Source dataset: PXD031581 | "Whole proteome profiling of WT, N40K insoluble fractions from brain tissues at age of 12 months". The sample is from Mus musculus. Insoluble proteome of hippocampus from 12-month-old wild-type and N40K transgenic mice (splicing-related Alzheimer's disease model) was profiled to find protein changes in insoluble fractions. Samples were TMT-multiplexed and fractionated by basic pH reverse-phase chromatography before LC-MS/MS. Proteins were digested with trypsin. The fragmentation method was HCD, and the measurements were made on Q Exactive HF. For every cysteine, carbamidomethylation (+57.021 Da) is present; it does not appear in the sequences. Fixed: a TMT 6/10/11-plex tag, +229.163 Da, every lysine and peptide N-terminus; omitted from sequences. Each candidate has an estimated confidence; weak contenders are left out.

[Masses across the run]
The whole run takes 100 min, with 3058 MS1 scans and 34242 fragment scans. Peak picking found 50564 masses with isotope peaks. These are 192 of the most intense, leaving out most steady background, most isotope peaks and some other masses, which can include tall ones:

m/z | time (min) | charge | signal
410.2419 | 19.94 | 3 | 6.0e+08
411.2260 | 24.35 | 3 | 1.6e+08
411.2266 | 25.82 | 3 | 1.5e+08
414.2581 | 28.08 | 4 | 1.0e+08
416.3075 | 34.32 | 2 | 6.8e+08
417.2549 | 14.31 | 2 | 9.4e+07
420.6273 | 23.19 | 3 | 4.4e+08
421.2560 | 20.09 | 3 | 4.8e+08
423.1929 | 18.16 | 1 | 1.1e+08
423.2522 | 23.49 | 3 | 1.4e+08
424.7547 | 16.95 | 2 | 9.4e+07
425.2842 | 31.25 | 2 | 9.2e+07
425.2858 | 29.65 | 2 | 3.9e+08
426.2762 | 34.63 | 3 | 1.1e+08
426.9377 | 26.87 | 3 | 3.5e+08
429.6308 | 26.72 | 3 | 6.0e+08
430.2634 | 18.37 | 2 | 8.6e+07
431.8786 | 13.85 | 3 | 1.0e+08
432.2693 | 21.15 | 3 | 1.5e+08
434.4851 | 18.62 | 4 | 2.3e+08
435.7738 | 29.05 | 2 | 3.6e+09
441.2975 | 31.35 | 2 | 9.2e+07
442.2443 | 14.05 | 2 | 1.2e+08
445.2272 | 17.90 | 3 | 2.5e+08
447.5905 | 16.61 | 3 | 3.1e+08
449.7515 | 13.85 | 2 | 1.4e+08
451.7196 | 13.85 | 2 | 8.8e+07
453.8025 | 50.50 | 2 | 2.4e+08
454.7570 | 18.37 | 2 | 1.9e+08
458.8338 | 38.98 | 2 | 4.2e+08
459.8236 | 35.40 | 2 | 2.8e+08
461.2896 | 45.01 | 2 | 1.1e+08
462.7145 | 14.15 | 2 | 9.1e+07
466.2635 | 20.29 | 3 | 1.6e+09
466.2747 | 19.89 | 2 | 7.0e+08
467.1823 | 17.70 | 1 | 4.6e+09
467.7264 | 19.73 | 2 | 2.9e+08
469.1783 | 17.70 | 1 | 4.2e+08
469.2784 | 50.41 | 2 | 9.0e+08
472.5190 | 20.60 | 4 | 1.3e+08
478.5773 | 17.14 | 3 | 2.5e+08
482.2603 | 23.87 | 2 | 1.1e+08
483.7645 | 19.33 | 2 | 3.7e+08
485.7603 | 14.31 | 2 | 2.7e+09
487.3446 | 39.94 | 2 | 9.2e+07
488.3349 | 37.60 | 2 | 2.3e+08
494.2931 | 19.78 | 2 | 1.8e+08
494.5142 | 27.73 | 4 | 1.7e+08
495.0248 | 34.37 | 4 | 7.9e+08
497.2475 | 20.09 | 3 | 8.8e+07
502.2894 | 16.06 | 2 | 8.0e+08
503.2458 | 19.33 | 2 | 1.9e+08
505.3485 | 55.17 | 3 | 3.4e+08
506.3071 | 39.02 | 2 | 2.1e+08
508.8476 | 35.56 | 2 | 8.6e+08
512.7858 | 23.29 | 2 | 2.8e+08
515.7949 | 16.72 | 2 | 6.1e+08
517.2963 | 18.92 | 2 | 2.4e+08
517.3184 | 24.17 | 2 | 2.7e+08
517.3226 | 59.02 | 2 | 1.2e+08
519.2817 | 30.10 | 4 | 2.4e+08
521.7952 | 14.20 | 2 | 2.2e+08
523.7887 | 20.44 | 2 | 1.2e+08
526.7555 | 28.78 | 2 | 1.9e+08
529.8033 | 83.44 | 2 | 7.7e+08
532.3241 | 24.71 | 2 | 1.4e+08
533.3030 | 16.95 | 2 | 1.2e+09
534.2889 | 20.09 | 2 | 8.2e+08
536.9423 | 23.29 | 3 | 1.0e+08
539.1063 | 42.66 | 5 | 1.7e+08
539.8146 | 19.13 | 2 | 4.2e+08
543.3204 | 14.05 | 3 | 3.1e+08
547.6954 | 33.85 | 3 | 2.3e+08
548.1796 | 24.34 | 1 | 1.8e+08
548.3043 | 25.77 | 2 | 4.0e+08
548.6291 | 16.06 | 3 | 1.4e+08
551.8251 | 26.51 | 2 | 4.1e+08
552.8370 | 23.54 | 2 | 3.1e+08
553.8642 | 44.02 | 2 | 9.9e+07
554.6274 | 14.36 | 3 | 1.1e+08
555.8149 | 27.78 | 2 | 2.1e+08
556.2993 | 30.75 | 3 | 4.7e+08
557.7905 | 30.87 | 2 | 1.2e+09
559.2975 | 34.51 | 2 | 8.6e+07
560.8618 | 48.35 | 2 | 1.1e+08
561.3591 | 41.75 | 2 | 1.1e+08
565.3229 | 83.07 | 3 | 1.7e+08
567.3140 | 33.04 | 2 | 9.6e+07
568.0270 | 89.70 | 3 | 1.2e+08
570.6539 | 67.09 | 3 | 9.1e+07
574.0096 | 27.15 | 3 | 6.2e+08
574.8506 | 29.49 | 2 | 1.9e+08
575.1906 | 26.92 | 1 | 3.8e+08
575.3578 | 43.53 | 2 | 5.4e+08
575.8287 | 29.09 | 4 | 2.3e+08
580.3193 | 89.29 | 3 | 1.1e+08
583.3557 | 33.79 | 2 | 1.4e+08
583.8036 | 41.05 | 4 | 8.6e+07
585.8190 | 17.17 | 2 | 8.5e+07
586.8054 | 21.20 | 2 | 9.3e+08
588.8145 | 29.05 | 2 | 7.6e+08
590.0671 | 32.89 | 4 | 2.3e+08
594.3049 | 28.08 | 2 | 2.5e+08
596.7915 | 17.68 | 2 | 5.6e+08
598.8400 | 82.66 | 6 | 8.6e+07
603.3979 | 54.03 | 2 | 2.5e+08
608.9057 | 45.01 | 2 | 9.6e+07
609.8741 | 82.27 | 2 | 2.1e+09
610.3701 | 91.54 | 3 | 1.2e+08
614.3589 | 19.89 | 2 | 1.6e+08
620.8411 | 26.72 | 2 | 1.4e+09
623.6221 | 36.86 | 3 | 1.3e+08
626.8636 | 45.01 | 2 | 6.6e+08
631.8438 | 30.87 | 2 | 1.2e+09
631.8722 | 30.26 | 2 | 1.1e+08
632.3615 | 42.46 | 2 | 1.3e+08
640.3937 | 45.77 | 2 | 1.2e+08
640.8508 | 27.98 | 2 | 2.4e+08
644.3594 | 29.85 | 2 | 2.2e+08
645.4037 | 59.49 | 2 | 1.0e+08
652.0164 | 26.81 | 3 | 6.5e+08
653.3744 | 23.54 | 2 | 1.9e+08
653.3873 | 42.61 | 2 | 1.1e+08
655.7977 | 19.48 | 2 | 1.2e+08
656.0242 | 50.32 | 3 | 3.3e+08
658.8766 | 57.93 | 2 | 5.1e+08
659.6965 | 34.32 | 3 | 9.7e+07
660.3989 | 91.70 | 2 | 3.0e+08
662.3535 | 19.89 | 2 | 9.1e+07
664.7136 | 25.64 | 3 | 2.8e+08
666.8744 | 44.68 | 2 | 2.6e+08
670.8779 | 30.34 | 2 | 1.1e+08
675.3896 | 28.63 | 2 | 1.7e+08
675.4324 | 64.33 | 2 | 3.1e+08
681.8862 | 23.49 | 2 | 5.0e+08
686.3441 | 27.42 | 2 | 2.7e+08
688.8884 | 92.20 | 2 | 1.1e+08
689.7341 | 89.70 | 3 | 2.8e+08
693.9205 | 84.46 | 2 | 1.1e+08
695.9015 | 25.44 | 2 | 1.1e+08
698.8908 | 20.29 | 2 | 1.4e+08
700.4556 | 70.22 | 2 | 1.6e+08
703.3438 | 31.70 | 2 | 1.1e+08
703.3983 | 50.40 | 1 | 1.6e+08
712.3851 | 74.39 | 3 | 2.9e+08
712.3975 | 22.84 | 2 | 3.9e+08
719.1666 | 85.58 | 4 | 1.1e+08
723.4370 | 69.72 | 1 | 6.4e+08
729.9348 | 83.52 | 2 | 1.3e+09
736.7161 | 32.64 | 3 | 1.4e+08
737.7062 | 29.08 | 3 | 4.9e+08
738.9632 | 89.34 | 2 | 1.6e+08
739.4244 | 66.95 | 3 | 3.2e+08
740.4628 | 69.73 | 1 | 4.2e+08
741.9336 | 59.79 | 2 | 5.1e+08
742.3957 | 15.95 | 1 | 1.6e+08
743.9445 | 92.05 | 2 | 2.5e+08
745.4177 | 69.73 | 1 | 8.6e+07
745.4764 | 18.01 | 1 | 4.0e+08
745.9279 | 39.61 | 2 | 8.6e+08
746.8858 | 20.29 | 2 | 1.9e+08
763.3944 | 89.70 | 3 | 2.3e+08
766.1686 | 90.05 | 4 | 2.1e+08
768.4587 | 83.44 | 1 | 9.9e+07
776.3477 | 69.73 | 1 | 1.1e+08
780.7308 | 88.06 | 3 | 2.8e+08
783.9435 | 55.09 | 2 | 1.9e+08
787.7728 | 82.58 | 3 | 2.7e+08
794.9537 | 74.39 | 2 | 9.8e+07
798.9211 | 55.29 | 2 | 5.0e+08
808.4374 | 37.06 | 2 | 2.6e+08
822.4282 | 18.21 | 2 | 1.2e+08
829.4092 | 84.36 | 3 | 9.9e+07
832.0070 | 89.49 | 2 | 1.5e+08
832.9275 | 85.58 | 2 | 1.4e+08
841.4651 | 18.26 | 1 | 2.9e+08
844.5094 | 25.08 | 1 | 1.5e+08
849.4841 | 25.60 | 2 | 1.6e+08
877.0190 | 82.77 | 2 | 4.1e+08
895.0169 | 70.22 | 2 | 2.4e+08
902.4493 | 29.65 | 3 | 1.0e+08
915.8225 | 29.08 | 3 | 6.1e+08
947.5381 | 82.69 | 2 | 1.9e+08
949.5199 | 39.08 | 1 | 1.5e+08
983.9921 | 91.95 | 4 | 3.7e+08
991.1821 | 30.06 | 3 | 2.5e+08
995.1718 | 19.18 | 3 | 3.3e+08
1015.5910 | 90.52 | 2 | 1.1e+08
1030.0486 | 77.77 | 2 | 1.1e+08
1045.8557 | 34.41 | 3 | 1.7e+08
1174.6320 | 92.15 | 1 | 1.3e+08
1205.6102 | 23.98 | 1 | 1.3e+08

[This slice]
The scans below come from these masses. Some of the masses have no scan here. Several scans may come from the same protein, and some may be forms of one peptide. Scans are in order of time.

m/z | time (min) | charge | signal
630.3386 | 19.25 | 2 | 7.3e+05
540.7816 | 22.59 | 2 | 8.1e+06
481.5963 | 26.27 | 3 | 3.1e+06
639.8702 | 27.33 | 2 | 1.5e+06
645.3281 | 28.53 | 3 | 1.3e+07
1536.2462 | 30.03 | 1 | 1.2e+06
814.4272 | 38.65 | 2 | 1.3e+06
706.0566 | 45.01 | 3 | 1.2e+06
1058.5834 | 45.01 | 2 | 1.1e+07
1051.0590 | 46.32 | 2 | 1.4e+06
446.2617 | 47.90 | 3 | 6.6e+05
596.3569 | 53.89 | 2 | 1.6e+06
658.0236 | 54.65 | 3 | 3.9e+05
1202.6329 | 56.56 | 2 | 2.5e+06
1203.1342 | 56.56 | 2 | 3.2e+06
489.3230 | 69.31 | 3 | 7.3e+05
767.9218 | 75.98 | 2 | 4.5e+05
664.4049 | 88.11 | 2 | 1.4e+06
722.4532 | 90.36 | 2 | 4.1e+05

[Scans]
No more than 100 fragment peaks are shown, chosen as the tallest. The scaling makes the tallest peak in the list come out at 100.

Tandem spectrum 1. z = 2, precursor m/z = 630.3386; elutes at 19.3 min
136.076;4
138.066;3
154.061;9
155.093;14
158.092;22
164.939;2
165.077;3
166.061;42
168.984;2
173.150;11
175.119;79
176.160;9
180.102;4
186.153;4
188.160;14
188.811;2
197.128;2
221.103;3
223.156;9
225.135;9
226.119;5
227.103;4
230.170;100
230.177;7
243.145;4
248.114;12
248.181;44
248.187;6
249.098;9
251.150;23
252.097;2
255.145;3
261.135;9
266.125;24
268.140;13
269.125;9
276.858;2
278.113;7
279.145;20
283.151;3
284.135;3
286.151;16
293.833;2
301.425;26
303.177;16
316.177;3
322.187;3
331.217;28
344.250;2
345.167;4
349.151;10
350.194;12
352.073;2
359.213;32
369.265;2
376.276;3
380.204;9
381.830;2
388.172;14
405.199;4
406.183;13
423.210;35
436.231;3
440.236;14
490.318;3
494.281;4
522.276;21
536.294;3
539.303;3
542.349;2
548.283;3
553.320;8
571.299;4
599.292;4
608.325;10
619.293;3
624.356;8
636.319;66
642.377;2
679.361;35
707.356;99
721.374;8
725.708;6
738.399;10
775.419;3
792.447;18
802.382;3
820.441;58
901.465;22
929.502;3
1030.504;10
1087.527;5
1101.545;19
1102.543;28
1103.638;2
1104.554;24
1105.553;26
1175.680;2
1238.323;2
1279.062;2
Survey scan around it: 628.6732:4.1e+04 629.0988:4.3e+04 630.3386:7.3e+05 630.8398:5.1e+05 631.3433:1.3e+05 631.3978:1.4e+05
Sequences that fit: {"EYNALHQR": 0.99}
Protein: C-Jun-amino-terminal kinase-interacting protein 4 (Spag9, Q58A65) (or a close relative)
Peak labels: 136.076 is Y immonium; 158.092 is y1-NH3; 175.119 is y1; 223.156 is int LH-CO; 230.170 is tag ion; 251.150 is int LH; 266.125 is int HQ; 278.113 is int YN; 286.151 is y2-NH3; 303.177 is y2; 322.187 is int ALH; 331.217 is a1; 349.151 is int YNA; 359.213 is b1; 423.210 is y3-NH3; 436.231 is int NALH; 440.236 is y3; 494.281 is a2; 522.276 is b2; 536.294 is y4-NH3; 553.320 is y4; 608.325 is a3; 619.293 is b3-NH3; 624.356 is y5; 636.319 is b3; 679.361 is a4; 707.356 is b4; 721.374 is y6-NH3; 738.399 is y6; 792.447 is a5; 820.441 is b5; 901.465 is y7

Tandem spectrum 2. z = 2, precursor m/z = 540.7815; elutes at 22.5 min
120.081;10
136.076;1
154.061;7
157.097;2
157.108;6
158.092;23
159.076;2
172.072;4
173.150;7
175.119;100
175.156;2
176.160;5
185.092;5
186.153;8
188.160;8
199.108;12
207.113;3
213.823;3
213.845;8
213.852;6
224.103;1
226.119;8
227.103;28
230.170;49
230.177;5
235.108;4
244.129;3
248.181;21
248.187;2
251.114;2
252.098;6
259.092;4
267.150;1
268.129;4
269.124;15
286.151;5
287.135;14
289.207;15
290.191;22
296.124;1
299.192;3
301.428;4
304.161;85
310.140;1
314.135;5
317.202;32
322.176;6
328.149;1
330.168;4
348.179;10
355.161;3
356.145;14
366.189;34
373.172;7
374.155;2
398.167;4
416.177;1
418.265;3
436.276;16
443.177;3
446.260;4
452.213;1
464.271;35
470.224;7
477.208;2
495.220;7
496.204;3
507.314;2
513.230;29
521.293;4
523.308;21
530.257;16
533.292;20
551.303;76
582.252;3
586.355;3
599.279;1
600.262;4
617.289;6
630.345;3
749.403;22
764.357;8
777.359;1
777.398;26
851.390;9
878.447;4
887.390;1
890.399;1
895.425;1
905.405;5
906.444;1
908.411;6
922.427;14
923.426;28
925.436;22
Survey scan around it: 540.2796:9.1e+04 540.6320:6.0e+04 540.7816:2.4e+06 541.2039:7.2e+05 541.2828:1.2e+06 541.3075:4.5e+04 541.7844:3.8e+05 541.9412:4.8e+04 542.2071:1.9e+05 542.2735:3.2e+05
Sequences that fit: {"SFSPEER": 0.99}
Protein: Tight junction protein 2 (Tjp2, Q9Z0U1)
Peak labels: 120.081 is F immonium; 157.097 is int SP-CO; 157.108 is y1-H2O; 158.092 is y1-NH3; 175.119 is y1; 185.092 is int SP; 199.108 is int PE-CO; 207.113 is int FS-CO; 227.103 is int PE; 230.170 is tag ion; 235.108 is int FS; 259.092 is int EE; 286.151 is y2-H2O; 287.135 is y2-NH3; 289.207 is a1; 296.124 is int SPE-H2O; 304.161 is y2; 314.135 is int SPE; 317.202 is b1; 356.145 is int PEE; 416.177 is y3-NH3; 436.276 is a2; 443.177 is int SPEE; 446.260 is b2-H2O; 464.271 is b2; 513.230 is y4-NH3; 523.308 is a3; 530.257 is y4; 533.292 is b3-H2O; 551.303 is b3; 599.279 is y5-H2O; 600.262 is y5-NH3; 617.289 is y5; 630.345 is b4-H2O; 749.403 is a5; 764.357 is y6; 777.398 is b5; 878.447 is a6; 906.444 is b6

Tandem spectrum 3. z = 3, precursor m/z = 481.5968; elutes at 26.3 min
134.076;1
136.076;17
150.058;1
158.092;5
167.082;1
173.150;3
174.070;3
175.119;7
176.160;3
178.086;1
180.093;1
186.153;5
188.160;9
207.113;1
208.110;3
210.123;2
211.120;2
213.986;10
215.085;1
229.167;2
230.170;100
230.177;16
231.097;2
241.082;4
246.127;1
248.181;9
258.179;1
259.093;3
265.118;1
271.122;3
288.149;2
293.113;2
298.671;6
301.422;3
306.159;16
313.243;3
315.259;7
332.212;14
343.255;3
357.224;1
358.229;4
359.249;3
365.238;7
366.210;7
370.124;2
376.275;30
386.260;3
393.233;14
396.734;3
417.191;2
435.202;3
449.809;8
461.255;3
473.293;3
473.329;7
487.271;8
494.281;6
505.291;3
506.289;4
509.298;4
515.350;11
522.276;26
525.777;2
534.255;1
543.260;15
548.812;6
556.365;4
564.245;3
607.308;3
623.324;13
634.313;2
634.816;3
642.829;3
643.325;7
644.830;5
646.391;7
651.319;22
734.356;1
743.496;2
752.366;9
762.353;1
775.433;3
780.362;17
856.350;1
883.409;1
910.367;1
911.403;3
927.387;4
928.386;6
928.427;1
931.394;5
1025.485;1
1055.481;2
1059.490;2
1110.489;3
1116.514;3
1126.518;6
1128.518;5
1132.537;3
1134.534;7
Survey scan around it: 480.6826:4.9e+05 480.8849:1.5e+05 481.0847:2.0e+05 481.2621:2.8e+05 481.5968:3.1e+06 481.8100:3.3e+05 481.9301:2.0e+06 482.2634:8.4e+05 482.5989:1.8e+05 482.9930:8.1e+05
Sequences that fit: {"YEEEMRK": 0.99}
Protein: Purine-rich element-binding protein gamma (Purg, Q8R4E6)
Peak labels: 136.076 is Y immonium; 230.170 is tag ion; 258.179 is y2-NH3^2; 332.212 is y3^2; 359.249 is y1-NH3; 365.238 is a1; 376.275 is y1; 393.233 is b1; 396.734 is y4^2; 417.191 is int EMR; 461.255 is y5^2; 494.281 is a2; 515.350 is y2-NH3; 522.276 is b2; 525.777 is y6^2; 534.255 is b6^2; 623.324 is a3; 646.391 is y3-NH3; 651.319 is b3; 752.366 is a4; 762.353 is b4-H2O; 775.433 is y4-NH3; 780.362 is b4; 883.409 is a5; 911.403 is b5

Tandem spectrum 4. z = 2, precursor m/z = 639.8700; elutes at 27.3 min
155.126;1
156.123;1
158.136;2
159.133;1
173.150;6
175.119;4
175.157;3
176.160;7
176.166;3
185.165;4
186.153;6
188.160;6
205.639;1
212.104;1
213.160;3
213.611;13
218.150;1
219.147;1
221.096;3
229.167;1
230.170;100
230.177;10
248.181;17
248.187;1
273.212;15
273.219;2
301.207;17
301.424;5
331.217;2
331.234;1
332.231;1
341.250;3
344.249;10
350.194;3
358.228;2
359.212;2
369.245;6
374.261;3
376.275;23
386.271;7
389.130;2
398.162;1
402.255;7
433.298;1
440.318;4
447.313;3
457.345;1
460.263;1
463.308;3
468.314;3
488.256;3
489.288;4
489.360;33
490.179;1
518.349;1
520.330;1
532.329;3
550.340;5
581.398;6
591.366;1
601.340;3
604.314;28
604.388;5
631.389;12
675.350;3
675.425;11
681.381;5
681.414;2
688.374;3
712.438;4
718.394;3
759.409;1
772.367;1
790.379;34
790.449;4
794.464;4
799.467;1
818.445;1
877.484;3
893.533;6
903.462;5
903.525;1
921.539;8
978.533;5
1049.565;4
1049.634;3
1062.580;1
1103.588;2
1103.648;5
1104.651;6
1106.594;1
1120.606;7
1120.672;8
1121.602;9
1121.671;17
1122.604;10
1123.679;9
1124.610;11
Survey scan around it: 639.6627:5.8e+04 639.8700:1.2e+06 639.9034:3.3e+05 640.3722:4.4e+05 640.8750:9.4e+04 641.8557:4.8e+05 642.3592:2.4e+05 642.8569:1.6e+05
Sequences that fit: {"ATSDADLK": 0.99}
Protein: E3 ubiquitin-protein ligase MYCBP2 (Mycbp2, Q7TPH6)
Peak labels: 230.170 is tag ion; 273.212 is a1; 301.207 is b1; 374.261 is a2; 376.275 is y1; 389.130 is int SDAD; 402.255 is b2; 489.288 is b3; 489.360 is y2; 604.314 is b4; 604.388 is y3; 675.350 is b5; 675.425 is y4; 772.367 is b6-H2O; 790.379 is b6; 790.449 is y5; 877.484 is y6; 903.462 is b7; 978.533 is y7
Probable co-eluting peptide: RVLMSSK/2 at m/z 639.90, with 463.308 is y2; 550.340 is y3; 681.381 is y4; 794.464 is y5; 893.533 is y6; 903.525 is b6

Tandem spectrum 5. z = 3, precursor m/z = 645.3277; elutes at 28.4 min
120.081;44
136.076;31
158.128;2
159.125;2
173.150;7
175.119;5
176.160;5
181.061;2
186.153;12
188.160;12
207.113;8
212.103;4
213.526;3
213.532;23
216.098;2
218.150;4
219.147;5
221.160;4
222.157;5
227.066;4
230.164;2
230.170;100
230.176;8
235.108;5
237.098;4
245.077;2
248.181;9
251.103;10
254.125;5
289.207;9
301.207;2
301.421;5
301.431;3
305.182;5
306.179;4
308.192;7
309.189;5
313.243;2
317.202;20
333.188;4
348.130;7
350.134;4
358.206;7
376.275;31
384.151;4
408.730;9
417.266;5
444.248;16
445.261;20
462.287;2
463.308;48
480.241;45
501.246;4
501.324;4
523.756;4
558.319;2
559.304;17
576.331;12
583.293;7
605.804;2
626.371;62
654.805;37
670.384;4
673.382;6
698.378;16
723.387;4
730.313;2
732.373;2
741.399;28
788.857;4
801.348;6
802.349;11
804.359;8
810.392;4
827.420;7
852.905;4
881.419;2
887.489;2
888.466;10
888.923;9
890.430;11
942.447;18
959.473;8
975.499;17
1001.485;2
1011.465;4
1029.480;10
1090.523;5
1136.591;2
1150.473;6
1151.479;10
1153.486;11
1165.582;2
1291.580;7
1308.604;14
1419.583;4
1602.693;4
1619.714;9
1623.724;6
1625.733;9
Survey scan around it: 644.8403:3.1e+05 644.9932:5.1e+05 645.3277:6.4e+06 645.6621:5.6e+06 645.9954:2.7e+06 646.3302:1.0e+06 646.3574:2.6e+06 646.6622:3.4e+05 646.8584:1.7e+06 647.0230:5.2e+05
Sequences that fit: {"SQNREDSFDYSK": 0.99}
Protein: Tight junction protein 2 (Tjp2, Q9Z0U1)
Peak labels: 120.081 is F immonium; 136.076 is Y immonium; 207.113 is int SF-CO; 227.066 is int ED-H2O; 230.170 is tag ion; 235.108 is int SF; 245.077 is int ED; 251.103 is int YS; 289.207 is a1; 317.202 is b1; 350.134 is int DSF; 358.206 is b4^2; 376.275 is y1; 417.266 is a2; 445.261 is b2; 463.308 is y2; 480.241 is b6^2; 523.756 is b7^2; 559.304 is b3; 626.371 is y3; 654.805 is b9^2; 698.378 is b4-NH3; 723.387 is y4-H2O; 741.399 is y4; 827.420 is b5-NH3; 888.466 is y5; 942.447 is b6-NH3; 959.473 is b6; 975.499 is y6; 1029.480 is b7-NH3; 1090.523 is y7; 1291.580 is b9-NH3; 1308.604 is b9

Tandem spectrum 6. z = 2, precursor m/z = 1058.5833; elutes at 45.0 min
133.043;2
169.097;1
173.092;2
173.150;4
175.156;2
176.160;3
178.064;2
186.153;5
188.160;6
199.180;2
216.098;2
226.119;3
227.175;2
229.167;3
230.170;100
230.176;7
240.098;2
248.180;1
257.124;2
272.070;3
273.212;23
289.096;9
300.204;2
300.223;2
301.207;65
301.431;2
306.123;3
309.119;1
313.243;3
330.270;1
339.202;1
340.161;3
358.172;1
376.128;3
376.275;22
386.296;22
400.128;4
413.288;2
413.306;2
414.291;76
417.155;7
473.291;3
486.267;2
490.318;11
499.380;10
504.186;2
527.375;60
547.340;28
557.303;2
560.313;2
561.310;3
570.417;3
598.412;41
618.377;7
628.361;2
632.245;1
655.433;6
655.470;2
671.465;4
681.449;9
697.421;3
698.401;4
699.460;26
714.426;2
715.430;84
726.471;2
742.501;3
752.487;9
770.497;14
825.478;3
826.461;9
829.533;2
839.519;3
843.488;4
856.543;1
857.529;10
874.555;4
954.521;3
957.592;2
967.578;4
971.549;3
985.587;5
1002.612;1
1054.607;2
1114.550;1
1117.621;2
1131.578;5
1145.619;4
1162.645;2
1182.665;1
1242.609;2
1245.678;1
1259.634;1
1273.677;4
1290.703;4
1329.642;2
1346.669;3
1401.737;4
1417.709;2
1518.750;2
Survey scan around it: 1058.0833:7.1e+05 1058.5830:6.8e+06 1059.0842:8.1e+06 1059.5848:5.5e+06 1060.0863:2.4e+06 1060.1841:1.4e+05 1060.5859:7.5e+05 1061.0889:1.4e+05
Sequences that fit: {"ALLATASQCQQPAGNK": 0.99}
Protein: Adenylyl cyclase-associated protein 1 (Cap1, P40124)
Peak labels: 133.043 is C(cam) immonium; 169.097 is int PA; 173.092 is int AT; 199.180 is int LL-CO; 216.098 is int SQ; 226.119 is int QP; 227.175 is int LL; 230.170 is tag ion; 257.124 is int QQ; 273.212 is a1; 289.096 is int QC; 301.207 is b1; 340.161 is int PAGN; 376.128 is int SQC; 376.275 is y1; 386.296 is a2; 414.291 is b2; 417.155 is int QCQ; 473.291 is y2-NH3; 490.318 is y2; 499.380 is a3; 504.186 is int SQCQ; 527.375 is b3; 547.340 is y3; 570.417 is a4; 598.412 is b4; 618.377 is y4; 671.465 is a5; 681.449 is b5-H2O; 698.401 is y5-NH3; 699.460 is b5; 715.430 is y5; 742.501 is a6; 752.487 is b6-H2O; 770.497 is b6; 826.461 is y6-NH3; 829.533 is a7; 839.519 is b7-H2O; 843.488 is y6; 857.529 is b7; 954.521 is y7-NH3; 957.592 is a8; 967.578 is b8-H2O; 971.549 is y7; 985.587 is b8; 1114.550 is y8-NH3; 1117.621 is a9; 1131.578 is y8; 1145.619 is b9; 1242.609 is y9-NH3; 1245.678 is a10; 1259.634 is y9; 1273.677 is b10; 1329.642 is y10-NH3; 1346.669 is y10; 1401.737 is b11; 1417.709 is y11; 1518.750 is y12

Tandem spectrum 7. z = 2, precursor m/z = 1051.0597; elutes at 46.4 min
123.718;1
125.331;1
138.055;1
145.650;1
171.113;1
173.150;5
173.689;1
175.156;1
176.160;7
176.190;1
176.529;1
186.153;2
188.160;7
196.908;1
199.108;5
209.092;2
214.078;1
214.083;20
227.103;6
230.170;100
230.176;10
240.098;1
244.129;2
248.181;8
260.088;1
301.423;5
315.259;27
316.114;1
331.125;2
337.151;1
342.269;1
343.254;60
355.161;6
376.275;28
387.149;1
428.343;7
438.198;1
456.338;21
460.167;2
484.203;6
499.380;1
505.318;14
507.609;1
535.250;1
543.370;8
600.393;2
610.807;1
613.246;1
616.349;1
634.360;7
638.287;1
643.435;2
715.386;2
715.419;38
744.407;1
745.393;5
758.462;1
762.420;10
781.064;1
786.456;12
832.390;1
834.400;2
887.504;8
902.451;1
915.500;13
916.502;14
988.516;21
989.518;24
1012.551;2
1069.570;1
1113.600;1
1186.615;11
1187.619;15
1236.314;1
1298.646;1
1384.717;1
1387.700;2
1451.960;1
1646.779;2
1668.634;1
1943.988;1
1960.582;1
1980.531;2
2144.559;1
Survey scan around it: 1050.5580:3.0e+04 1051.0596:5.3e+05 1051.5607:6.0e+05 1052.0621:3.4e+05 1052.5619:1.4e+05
Sequences that fit: {"LISGDAEPTPEQEEK": 0.99}
Protein: E3 ubiquitin-protein ligase MYCBP2 (Mycbp2, Q7TPH6)
Peak labels: 171.113 is int PT-CO; 199.108 is int PT; 209.092 is int EP-H2O; 227.103 is int EP; 230.170 is tag ion; 260.088 is int SGD; 315.259 is a1; 316.114 is int DAE; 331.125 is int SGDA; 337.151 is int PEQ-H2O; 343.254 is b1; 355.161 is int PEQ; 376.275 is y1; 387.149 is int EQE; 428.343 is a2; 456.338 is b2; 484.203 is int PEQE; 505.318 is y2; 543.370 is b3; 600.393 is b4; 613.246 is int PEQEE; 616.349 is y3-H2O; 634.360 is y3; 715.419 is b5; 744.407 is y4-H2O; 745.393 is y4-NH3; 758.462 is a6; 762.420 is y4; 786.456 is b6; 887.504 is a7; 915.500 is b7; 916.502 is b7 M+1; 988.516 is y6; 989.518 is y6 M+1; 1012.551 is b8; 1113.600 is b9; 1186.615 is y8; 1187.619 is y8 M+1

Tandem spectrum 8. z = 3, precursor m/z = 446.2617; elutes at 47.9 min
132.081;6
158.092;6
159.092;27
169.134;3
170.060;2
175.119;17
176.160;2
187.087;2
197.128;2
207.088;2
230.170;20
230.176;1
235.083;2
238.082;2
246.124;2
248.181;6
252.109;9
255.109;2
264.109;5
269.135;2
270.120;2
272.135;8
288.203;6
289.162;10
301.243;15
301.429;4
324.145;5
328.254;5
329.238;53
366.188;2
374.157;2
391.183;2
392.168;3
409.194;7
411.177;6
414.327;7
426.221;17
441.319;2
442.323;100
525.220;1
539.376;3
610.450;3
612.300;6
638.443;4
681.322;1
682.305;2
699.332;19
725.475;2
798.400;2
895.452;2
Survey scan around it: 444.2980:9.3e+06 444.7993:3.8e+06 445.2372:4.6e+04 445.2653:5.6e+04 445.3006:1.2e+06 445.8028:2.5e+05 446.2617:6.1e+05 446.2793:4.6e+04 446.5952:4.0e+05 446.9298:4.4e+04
Sequences that fit: {"VLPVSWHNR": 0.99}
Protein: Lactadherin (Mfge8, P21956)
Peak labels: 158.092 is y1-NH3; 159.092 is W immonium; 169.134 is int PV-CO; 175.119 is y1; 197.128 is int PV; 230.170 is tag ion; 252.109 is int HN; 272.135 is y2-NH3; 289.162 is y2; 301.243 is a1; 324.145 is int WH; 329.238 is b1; 409.194 is y3-NH3; 411.177 is int SWH; 414.327 is a2; 426.221 is y3; 442.323 is b2; 525.220 is int SWHN; 539.376 is b3; 610.450 is a4; 612.300 is y4; 638.443 is b4; 681.322 is y5-H2O; 682.305 is y5-NH3; 699.332 is y5; 725.475 is b5; 798.400 is y6; 895.452 is y7

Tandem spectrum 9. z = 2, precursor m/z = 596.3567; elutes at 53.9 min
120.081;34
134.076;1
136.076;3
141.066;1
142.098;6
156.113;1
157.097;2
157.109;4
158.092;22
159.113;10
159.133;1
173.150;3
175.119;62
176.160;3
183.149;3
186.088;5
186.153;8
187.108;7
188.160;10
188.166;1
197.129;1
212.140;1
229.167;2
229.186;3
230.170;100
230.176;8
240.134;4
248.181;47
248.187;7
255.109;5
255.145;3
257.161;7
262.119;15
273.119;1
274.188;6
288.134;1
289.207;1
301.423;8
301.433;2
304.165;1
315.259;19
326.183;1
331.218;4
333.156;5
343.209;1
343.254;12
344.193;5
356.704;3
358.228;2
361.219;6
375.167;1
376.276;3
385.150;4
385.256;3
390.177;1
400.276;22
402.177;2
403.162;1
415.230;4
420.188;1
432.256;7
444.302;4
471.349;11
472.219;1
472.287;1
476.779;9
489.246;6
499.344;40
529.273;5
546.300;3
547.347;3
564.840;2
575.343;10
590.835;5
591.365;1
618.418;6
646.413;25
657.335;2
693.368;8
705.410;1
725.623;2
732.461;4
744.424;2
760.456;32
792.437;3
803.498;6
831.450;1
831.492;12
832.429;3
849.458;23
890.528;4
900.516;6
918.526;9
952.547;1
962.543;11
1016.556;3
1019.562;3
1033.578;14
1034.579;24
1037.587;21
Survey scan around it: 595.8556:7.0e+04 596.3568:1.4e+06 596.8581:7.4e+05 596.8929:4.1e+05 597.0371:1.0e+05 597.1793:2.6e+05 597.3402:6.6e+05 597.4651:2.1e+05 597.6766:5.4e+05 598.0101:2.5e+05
Sequences that fit: {"IGVFNASVR": 0.99}
Protein: Ras-related protein Rab-23 (Rab23, Q9D4I9)
Peak labels: 120.081 is F immonium; 157.097 is int GV; 157.109 is y1-H2O; 158.092 is y1-NH3; 159.113 is int SV-CO; 175.119 is y1; 186.088 is int NA; 187.108 is int SV; 230.170 is tag ion; 255.109 is int NAS-H2O; 257.161 is y2-NH3; 262.119 is int FN; 273.119 is int NAS; 274.188 is y2; 304.165 is int GVF; 315.259 is a1; 333.156 is int FNA; 343.209 is y3-H2O; 343.254 is b1; 344.193 is y3-NH3; 361.219 is y3; 400.276 is b2; 415.230 is y4-NH3; 420.188 is int FNAS; 432.256 is y4; 471.349 is a3; 499.344 is b3; 529.273 is y5-NH3; 546.300 is y5; 618.418 is a4; 646.413 is b4; 693.368 is y6; 732.461 is a5; 760.456 is b5; 792.437 is y7; 803.498 is a6; 831.450 is y8-H2O; 831.492 is b6; 832.429 is y8-NH3; 849.458 is y8; 890.528 is a7; 900.516 is b7-H2O; 918.526 is b7

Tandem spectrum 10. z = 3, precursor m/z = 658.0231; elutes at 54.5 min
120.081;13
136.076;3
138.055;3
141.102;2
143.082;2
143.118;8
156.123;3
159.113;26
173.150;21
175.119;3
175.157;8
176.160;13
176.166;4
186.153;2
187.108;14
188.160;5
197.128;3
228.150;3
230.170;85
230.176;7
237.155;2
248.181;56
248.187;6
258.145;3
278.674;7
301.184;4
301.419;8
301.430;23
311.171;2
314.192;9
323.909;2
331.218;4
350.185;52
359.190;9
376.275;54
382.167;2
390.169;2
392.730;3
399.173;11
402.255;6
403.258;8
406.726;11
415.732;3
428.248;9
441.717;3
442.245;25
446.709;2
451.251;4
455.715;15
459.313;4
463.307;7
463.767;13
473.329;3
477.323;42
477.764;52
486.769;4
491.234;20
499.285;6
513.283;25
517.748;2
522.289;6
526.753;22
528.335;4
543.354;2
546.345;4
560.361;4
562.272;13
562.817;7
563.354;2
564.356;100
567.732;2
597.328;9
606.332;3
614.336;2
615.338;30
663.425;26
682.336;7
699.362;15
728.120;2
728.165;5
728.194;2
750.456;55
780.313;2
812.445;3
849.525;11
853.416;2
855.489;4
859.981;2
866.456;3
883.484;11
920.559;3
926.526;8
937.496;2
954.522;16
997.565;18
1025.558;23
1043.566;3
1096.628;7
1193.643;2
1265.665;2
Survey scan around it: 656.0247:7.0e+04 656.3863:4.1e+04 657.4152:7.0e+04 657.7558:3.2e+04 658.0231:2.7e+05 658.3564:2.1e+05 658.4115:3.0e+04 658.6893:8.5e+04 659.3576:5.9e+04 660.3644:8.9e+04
Sequences that fit: {"S[Phospho]REDLAAAVSVSTK": 0.95}
Protein: Tight junction protein 2 (Tjp2, Q9Z0U1)
Peak labels: 143.082 is int AA; 159.113 is int VS-CO; 187.108 is int VS; 228.150 is b2-H3PO4^2; 230.170 is tag ion; 258.145 is int AVS; 350.185 is b4-H3PO4^2; 376.275 is y1; 390.169 is b4-H2O^2; 399.173 is b4^2; 406.726 is b5-H3PO4^2; 442.245 is b6-H3PO4^2; 446.709 is b5-H2O^2; 455.715 is b5^2; 459.313 is y2-H2O; 477.323 is y2; 477.764 is b7-H3PO4^2; 491.234 is b6^2; 513.283 is b8-H3PO4^2; 517.748 is b7-H2O^2; 526.753 is b7^2; 546.345 is y3-H2O; 562.272 is b8^2; 562.817 is b9-H3PO4^2; 564.356 is y3; 606.332 is b10-H3PO4^2; 663.425 is y4; 699.362 is b4-H3PO4; 750.456 is y5; 780.313 is b4-NH3; 812.445 is b5-H3PO4; 849.525 is y6; 883.484 is b6-H3PO4; 920.559 is y7; 954.522 is b7-H3PO4; 1025.558 is b8-H3PO4

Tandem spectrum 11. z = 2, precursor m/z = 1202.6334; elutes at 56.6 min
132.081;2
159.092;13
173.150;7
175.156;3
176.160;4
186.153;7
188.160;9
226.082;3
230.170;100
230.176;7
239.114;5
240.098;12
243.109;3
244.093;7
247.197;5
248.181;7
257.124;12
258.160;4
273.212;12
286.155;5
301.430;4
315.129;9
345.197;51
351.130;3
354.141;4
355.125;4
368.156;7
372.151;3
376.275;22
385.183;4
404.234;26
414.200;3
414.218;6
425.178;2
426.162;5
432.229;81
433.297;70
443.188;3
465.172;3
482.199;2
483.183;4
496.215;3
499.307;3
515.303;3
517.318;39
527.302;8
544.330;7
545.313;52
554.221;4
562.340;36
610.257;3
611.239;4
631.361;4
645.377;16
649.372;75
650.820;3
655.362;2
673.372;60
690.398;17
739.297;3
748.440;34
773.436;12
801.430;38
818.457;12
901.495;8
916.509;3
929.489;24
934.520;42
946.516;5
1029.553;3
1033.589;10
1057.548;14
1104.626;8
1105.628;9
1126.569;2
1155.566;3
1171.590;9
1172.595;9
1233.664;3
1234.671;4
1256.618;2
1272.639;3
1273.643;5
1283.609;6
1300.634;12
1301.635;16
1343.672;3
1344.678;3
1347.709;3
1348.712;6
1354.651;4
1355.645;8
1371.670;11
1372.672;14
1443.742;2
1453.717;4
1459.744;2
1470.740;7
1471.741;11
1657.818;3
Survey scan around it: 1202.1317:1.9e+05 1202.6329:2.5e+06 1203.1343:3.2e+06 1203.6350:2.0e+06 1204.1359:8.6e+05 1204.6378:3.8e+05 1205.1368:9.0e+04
Sequences that fit: {"DSIQQQQNEAVWVSEGK": 0.99}
Protein: Tight junction protein 2 (Tjp2, Q9Z0U1)
Peak labels: 159.092 is W immonium; 226.082 is int NE-H2O; 230.170 is tag ion; 243.109 is int QN; 244.093 is int NE; 257.124 is int QQ; 258.160 is int VW-CO; 286.155 is int VW; 315.129 is int NEA; 345.197 is b1; 354.141 is int QNE-H2O; 372.151 is int QNE; 376.275 is y1; 385.183 is int QQQ; 404.234 is a2; 414.200 is int NEAV; 414.218 is b2-H2O; 432.229 is b2; 433.297 is y2; 443.188 is int QNEA; 517.318 is a3; 527.302 is b3-H2O; 544.330 is y3-H2O; 545.313 is b3; 562.340 is y3; 631.361 is y4-H2O; 645.377 is a4; 649.372 is y4; 655.362 is b4-H2O; 673.372 is b4; 748.440 is y5; 773.436 is a5; 801.430 is b5; 901.495 is a6; 916.509 is y6-H2O; 929.489 is b6; 934.520 is y6; 1029.553 is a7; 1033.589 is y7; 1057.548 is b7; 1104.626 is y8; 1105.628 is y8 M+1; 1171.590 is b8; 1172.595 is b8 M+1; 1233.664 is y9; 1234.671 is y9 M+1; 1272.639 is a9; 1273.643 is a9 M+1; 1283.609 is b9-NH3; 1300.634 is b9; 1301.635 is b9 M+1; 1343.672 is a10; 1344.678 is a10 M+1; 1347.709 is y10; 1354.651 is b10-NH3; 1371.670 is b10; 1372.672 is b10 M+1; 1453.717 is b11-NH3; 1470.740 is b11; 1471.741 is b11 M+1

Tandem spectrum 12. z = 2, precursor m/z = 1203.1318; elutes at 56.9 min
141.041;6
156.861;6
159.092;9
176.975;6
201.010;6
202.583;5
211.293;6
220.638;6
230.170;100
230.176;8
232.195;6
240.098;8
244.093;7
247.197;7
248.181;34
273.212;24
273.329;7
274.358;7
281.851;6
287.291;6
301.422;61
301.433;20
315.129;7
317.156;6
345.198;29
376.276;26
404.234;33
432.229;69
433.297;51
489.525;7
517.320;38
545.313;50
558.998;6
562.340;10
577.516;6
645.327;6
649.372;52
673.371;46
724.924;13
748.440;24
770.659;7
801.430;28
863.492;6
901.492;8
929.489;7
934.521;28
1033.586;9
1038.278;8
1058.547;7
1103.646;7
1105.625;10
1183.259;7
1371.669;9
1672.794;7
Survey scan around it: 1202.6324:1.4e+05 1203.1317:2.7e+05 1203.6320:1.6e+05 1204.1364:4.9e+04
Sequences that fit: {"DSIQQQQNEAVWVSEGK at M+1": 0.99}
Protein: Tight junction protein 2 (Tjp2, Q9Z0U1)
Peak labels: 159.092 is W immonium; 230.170 is tag ion; 244.093 is int NE; 315.129 is int NEA; 345.198 is b1; 376.276 is y1; 404.234 is a2; 432.229 is b2; 433.297 is y2; 517.320 is a3; 545.313 is b3; 562.340 is y3; 649.372 is y4; 673.371 is b4; 748.440 is y5; 801.430 is b5; 901.492 is a6; 929.489 is b6; 934.521 is y6; 1033.586 is y7; 1371.669 is b10

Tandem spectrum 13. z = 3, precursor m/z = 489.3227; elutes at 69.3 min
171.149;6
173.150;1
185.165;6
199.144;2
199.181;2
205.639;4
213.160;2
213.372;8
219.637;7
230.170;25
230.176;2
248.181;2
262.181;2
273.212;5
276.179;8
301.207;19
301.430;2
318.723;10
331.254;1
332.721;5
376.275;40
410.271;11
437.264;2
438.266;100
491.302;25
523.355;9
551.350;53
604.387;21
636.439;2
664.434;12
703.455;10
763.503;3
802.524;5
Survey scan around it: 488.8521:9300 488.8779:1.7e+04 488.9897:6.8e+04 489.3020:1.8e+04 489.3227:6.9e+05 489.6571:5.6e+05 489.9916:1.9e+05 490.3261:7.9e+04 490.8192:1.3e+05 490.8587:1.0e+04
Sequences that fit: {"AHLIVVLDK": 0.99}
Protein: ABC-type oligopeptide transporter ABCB9 (Abcb9, Q9JJ59)
Peak labels: 171.149 is int VV-CO; 185.165 is int IV-CO; 199.144 is int VV; 213.160 is int IV; 219.637 is b2^2; 230.170 is tag ion; 273.212 is a1; 276.179 is b3^2; 301.207 is b1; 332.721 is b4^2; 376.275 is y1; 410.271 is a2; 438.266 is b2; 491.302 is y2; 523.355 is a3; 551.350 is b3; 604.387 is y3; 636.439 is a4; 664.434 is b4; 703.455 is y4; 763.503 is b5; 802.524 is y5

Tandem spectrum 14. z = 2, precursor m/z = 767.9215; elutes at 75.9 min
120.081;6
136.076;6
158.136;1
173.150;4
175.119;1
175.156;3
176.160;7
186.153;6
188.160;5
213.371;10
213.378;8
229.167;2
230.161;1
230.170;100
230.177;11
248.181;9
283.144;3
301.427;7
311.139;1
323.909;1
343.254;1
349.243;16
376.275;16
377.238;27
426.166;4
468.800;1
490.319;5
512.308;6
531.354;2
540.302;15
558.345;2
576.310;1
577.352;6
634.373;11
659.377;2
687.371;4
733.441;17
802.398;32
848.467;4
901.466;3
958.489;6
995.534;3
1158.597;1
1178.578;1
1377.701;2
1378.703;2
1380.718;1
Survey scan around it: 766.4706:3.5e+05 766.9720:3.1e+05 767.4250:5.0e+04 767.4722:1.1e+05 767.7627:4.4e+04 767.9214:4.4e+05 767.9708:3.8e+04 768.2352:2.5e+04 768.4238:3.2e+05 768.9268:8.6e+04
Sequences that fit: {"FYFDVGSNK": 0.99}
Protein: Purine-rich element-binding protein gamma (Purg, Q8R4E6)
Peak labels: 120.081 is F immonium; 136.076 is Y immonium; 230.170 is tag ion; 283.144 is int YF-CO; 311.139 is int YF; 349.243 is a1; 376.275 is y1; 377.238 is b1; 426.166 is int YFD; 490.319 is y2; 512.308 is a2; 540.302 is b2; 577.352 is y3; 634.373 is y4; 659.377 is a3; 687.371 is b3; 733.441 is y5; 802.398 is b4; 848.467 is y6; 901.466 is b5; 958.489 is b6; 995.534 is y7; 1158.597 is y8

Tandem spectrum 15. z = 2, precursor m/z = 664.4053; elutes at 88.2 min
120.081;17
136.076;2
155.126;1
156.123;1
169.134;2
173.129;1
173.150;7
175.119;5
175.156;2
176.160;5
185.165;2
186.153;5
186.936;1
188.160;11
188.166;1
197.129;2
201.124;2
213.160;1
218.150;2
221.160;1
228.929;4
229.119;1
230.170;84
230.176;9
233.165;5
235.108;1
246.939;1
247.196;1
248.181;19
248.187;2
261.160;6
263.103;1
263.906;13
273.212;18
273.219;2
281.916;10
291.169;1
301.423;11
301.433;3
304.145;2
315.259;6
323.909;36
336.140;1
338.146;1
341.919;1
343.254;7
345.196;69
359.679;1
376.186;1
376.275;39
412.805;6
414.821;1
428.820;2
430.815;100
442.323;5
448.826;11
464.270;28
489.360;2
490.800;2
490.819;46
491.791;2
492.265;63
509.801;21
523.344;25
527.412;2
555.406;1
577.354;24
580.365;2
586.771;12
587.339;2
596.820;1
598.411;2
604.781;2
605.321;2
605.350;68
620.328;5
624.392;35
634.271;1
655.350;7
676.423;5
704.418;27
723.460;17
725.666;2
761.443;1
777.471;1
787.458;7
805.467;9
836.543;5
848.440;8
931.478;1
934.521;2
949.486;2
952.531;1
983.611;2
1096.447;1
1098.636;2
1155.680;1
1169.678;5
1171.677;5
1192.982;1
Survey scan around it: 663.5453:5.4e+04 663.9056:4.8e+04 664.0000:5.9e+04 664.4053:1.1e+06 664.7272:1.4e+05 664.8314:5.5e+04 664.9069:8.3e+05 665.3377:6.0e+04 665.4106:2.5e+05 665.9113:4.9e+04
Sequences that fit: {"DFLVTFK": 0.99}
Protein: Receptor-type tyrosine-protein phosphatase epsilon (Ptpre, P49446)
Peak labels: 120.081 is F immonium; 173.129 is int VT-CO; 185.165 is int LV-CO; 201.124 is int VT; 213.160 is int LV; 230.170 is tag ion; 233.165 is int FL-CO; 261.160 is int FL; 345.196 is b1; 376.275 is y1; 464.270 is a2; 492.265 is b2; 523.344 is y2; 577.354 is a3; 587.339 is b3-H2O; 605.350 is b3; 624.392 is y3; 676.423 is a4; 704.418 is b4; 723.460 is y4; 777.471 is a5; 787.458 is b5-H2O; 805.467 is b5; 836.543 is y5; 934.521 is b6-H2O; 952.531 is b6; 983.611 is y6

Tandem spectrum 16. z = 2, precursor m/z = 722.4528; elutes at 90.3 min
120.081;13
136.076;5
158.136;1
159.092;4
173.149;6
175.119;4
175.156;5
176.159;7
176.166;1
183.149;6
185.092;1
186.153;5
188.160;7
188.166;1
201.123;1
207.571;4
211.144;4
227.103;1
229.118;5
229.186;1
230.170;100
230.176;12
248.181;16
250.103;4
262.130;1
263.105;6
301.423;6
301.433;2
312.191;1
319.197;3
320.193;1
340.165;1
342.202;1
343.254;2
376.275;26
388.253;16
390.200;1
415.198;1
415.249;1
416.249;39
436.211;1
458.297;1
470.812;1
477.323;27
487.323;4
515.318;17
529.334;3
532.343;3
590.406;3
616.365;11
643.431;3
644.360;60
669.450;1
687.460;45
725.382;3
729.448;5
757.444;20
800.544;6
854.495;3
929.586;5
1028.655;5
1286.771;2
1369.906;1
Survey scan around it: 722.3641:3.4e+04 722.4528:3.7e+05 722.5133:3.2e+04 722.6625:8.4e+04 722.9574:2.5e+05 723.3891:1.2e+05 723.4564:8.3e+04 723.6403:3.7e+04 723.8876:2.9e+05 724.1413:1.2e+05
Sequences that fit: {"WVELPITK": 0.99}
Protein: E3 ubiquitin-protein ligase MYCBP2 (Mycbp2, Q7TPH6)
Peak labels: 159.092 is W immonium; 183.149 is int LP-CO; 201.123 is int VE-CO; 211.144 is int LP; 229.118 is int VE; 230.170 is tag ion; 312.191 is int PIT; 342.202 is int VEL; 376.275 is y1; 388.253 is a1; 416.249 is b1; 477.323 is y2; 487.323 is a2; 515.318 is b2; 590.406 is y3; 616.365 is a3; 644.360 is b3; 669.450 is y4-H2O; 687.460 is y4; 729.448 is a4; 757.444 is b4; 800.544 is y5; 854.495 is b5; 929.586 is y6; 1028.655 is y7

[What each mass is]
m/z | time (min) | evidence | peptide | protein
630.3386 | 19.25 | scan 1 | EYNALHQR | Spag9 (or a close relative)
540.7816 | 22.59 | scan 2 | SFSPEER | Tjp2
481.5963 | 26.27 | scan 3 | YEEEMRK | Purg
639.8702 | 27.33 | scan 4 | ATSDADLK | Mycbp2
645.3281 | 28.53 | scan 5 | SQNREDSFDYSK | Tjp2
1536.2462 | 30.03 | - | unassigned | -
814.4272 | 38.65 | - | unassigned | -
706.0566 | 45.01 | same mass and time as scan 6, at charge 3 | ALLATASQCQQPAGNK | Cap1
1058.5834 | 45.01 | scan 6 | ALLATASQCQQPAGNK | Cap1
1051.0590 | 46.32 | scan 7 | LISGDAEPTPEQEEK | Mycbp2
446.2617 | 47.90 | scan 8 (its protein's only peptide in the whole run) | VLPVSWHNR | Mfge8 (rests on one peptide)
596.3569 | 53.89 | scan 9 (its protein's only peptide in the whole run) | IGVFNASVR | Rab23 (rests on one peptide)
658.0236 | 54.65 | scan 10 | S[Phospho]REDLAAAVSVSTK | Tjp2
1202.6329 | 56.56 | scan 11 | DSIQQQQNEAVWVSEGK | Tjp2
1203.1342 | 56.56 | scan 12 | DSIQQQQNEAVWVSEGK at M+1 | Tjp2
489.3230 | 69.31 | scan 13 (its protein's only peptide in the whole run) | AHLIVVLDK | Abcb9 (rests on one peptide)
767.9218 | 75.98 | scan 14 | FYFDVGSNK | Purg
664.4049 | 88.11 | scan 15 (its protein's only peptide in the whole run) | DFLVTFK | Ptpre (rests on one peptide)
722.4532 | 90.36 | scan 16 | WVELPITK | Mycbp2

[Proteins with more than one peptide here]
- Scans 2, 5, 10, 11 and 12: 4 peptides of Tight junction protein 2 (Tjp2, Q9Z0U1). These scans cover residues 393-399, 684-697, 855-871 and 982-993 of its 1167 residues.
- Scans 3 and 14: 2 peptides of Purine-rich element-binding protein gamma (Purg, Q8R4E6). These scans cover residues 277-285 and 320-326 of its 350 residues.
- Scans 4, 7 and 16: 3 peptides of E3 ubiquitin-protein ligase MYCBP2 (Mycbp2, Q7TPH6). These scans cover residues 571-578, 3984-3998 and 4013-4020 of its 4749 residues.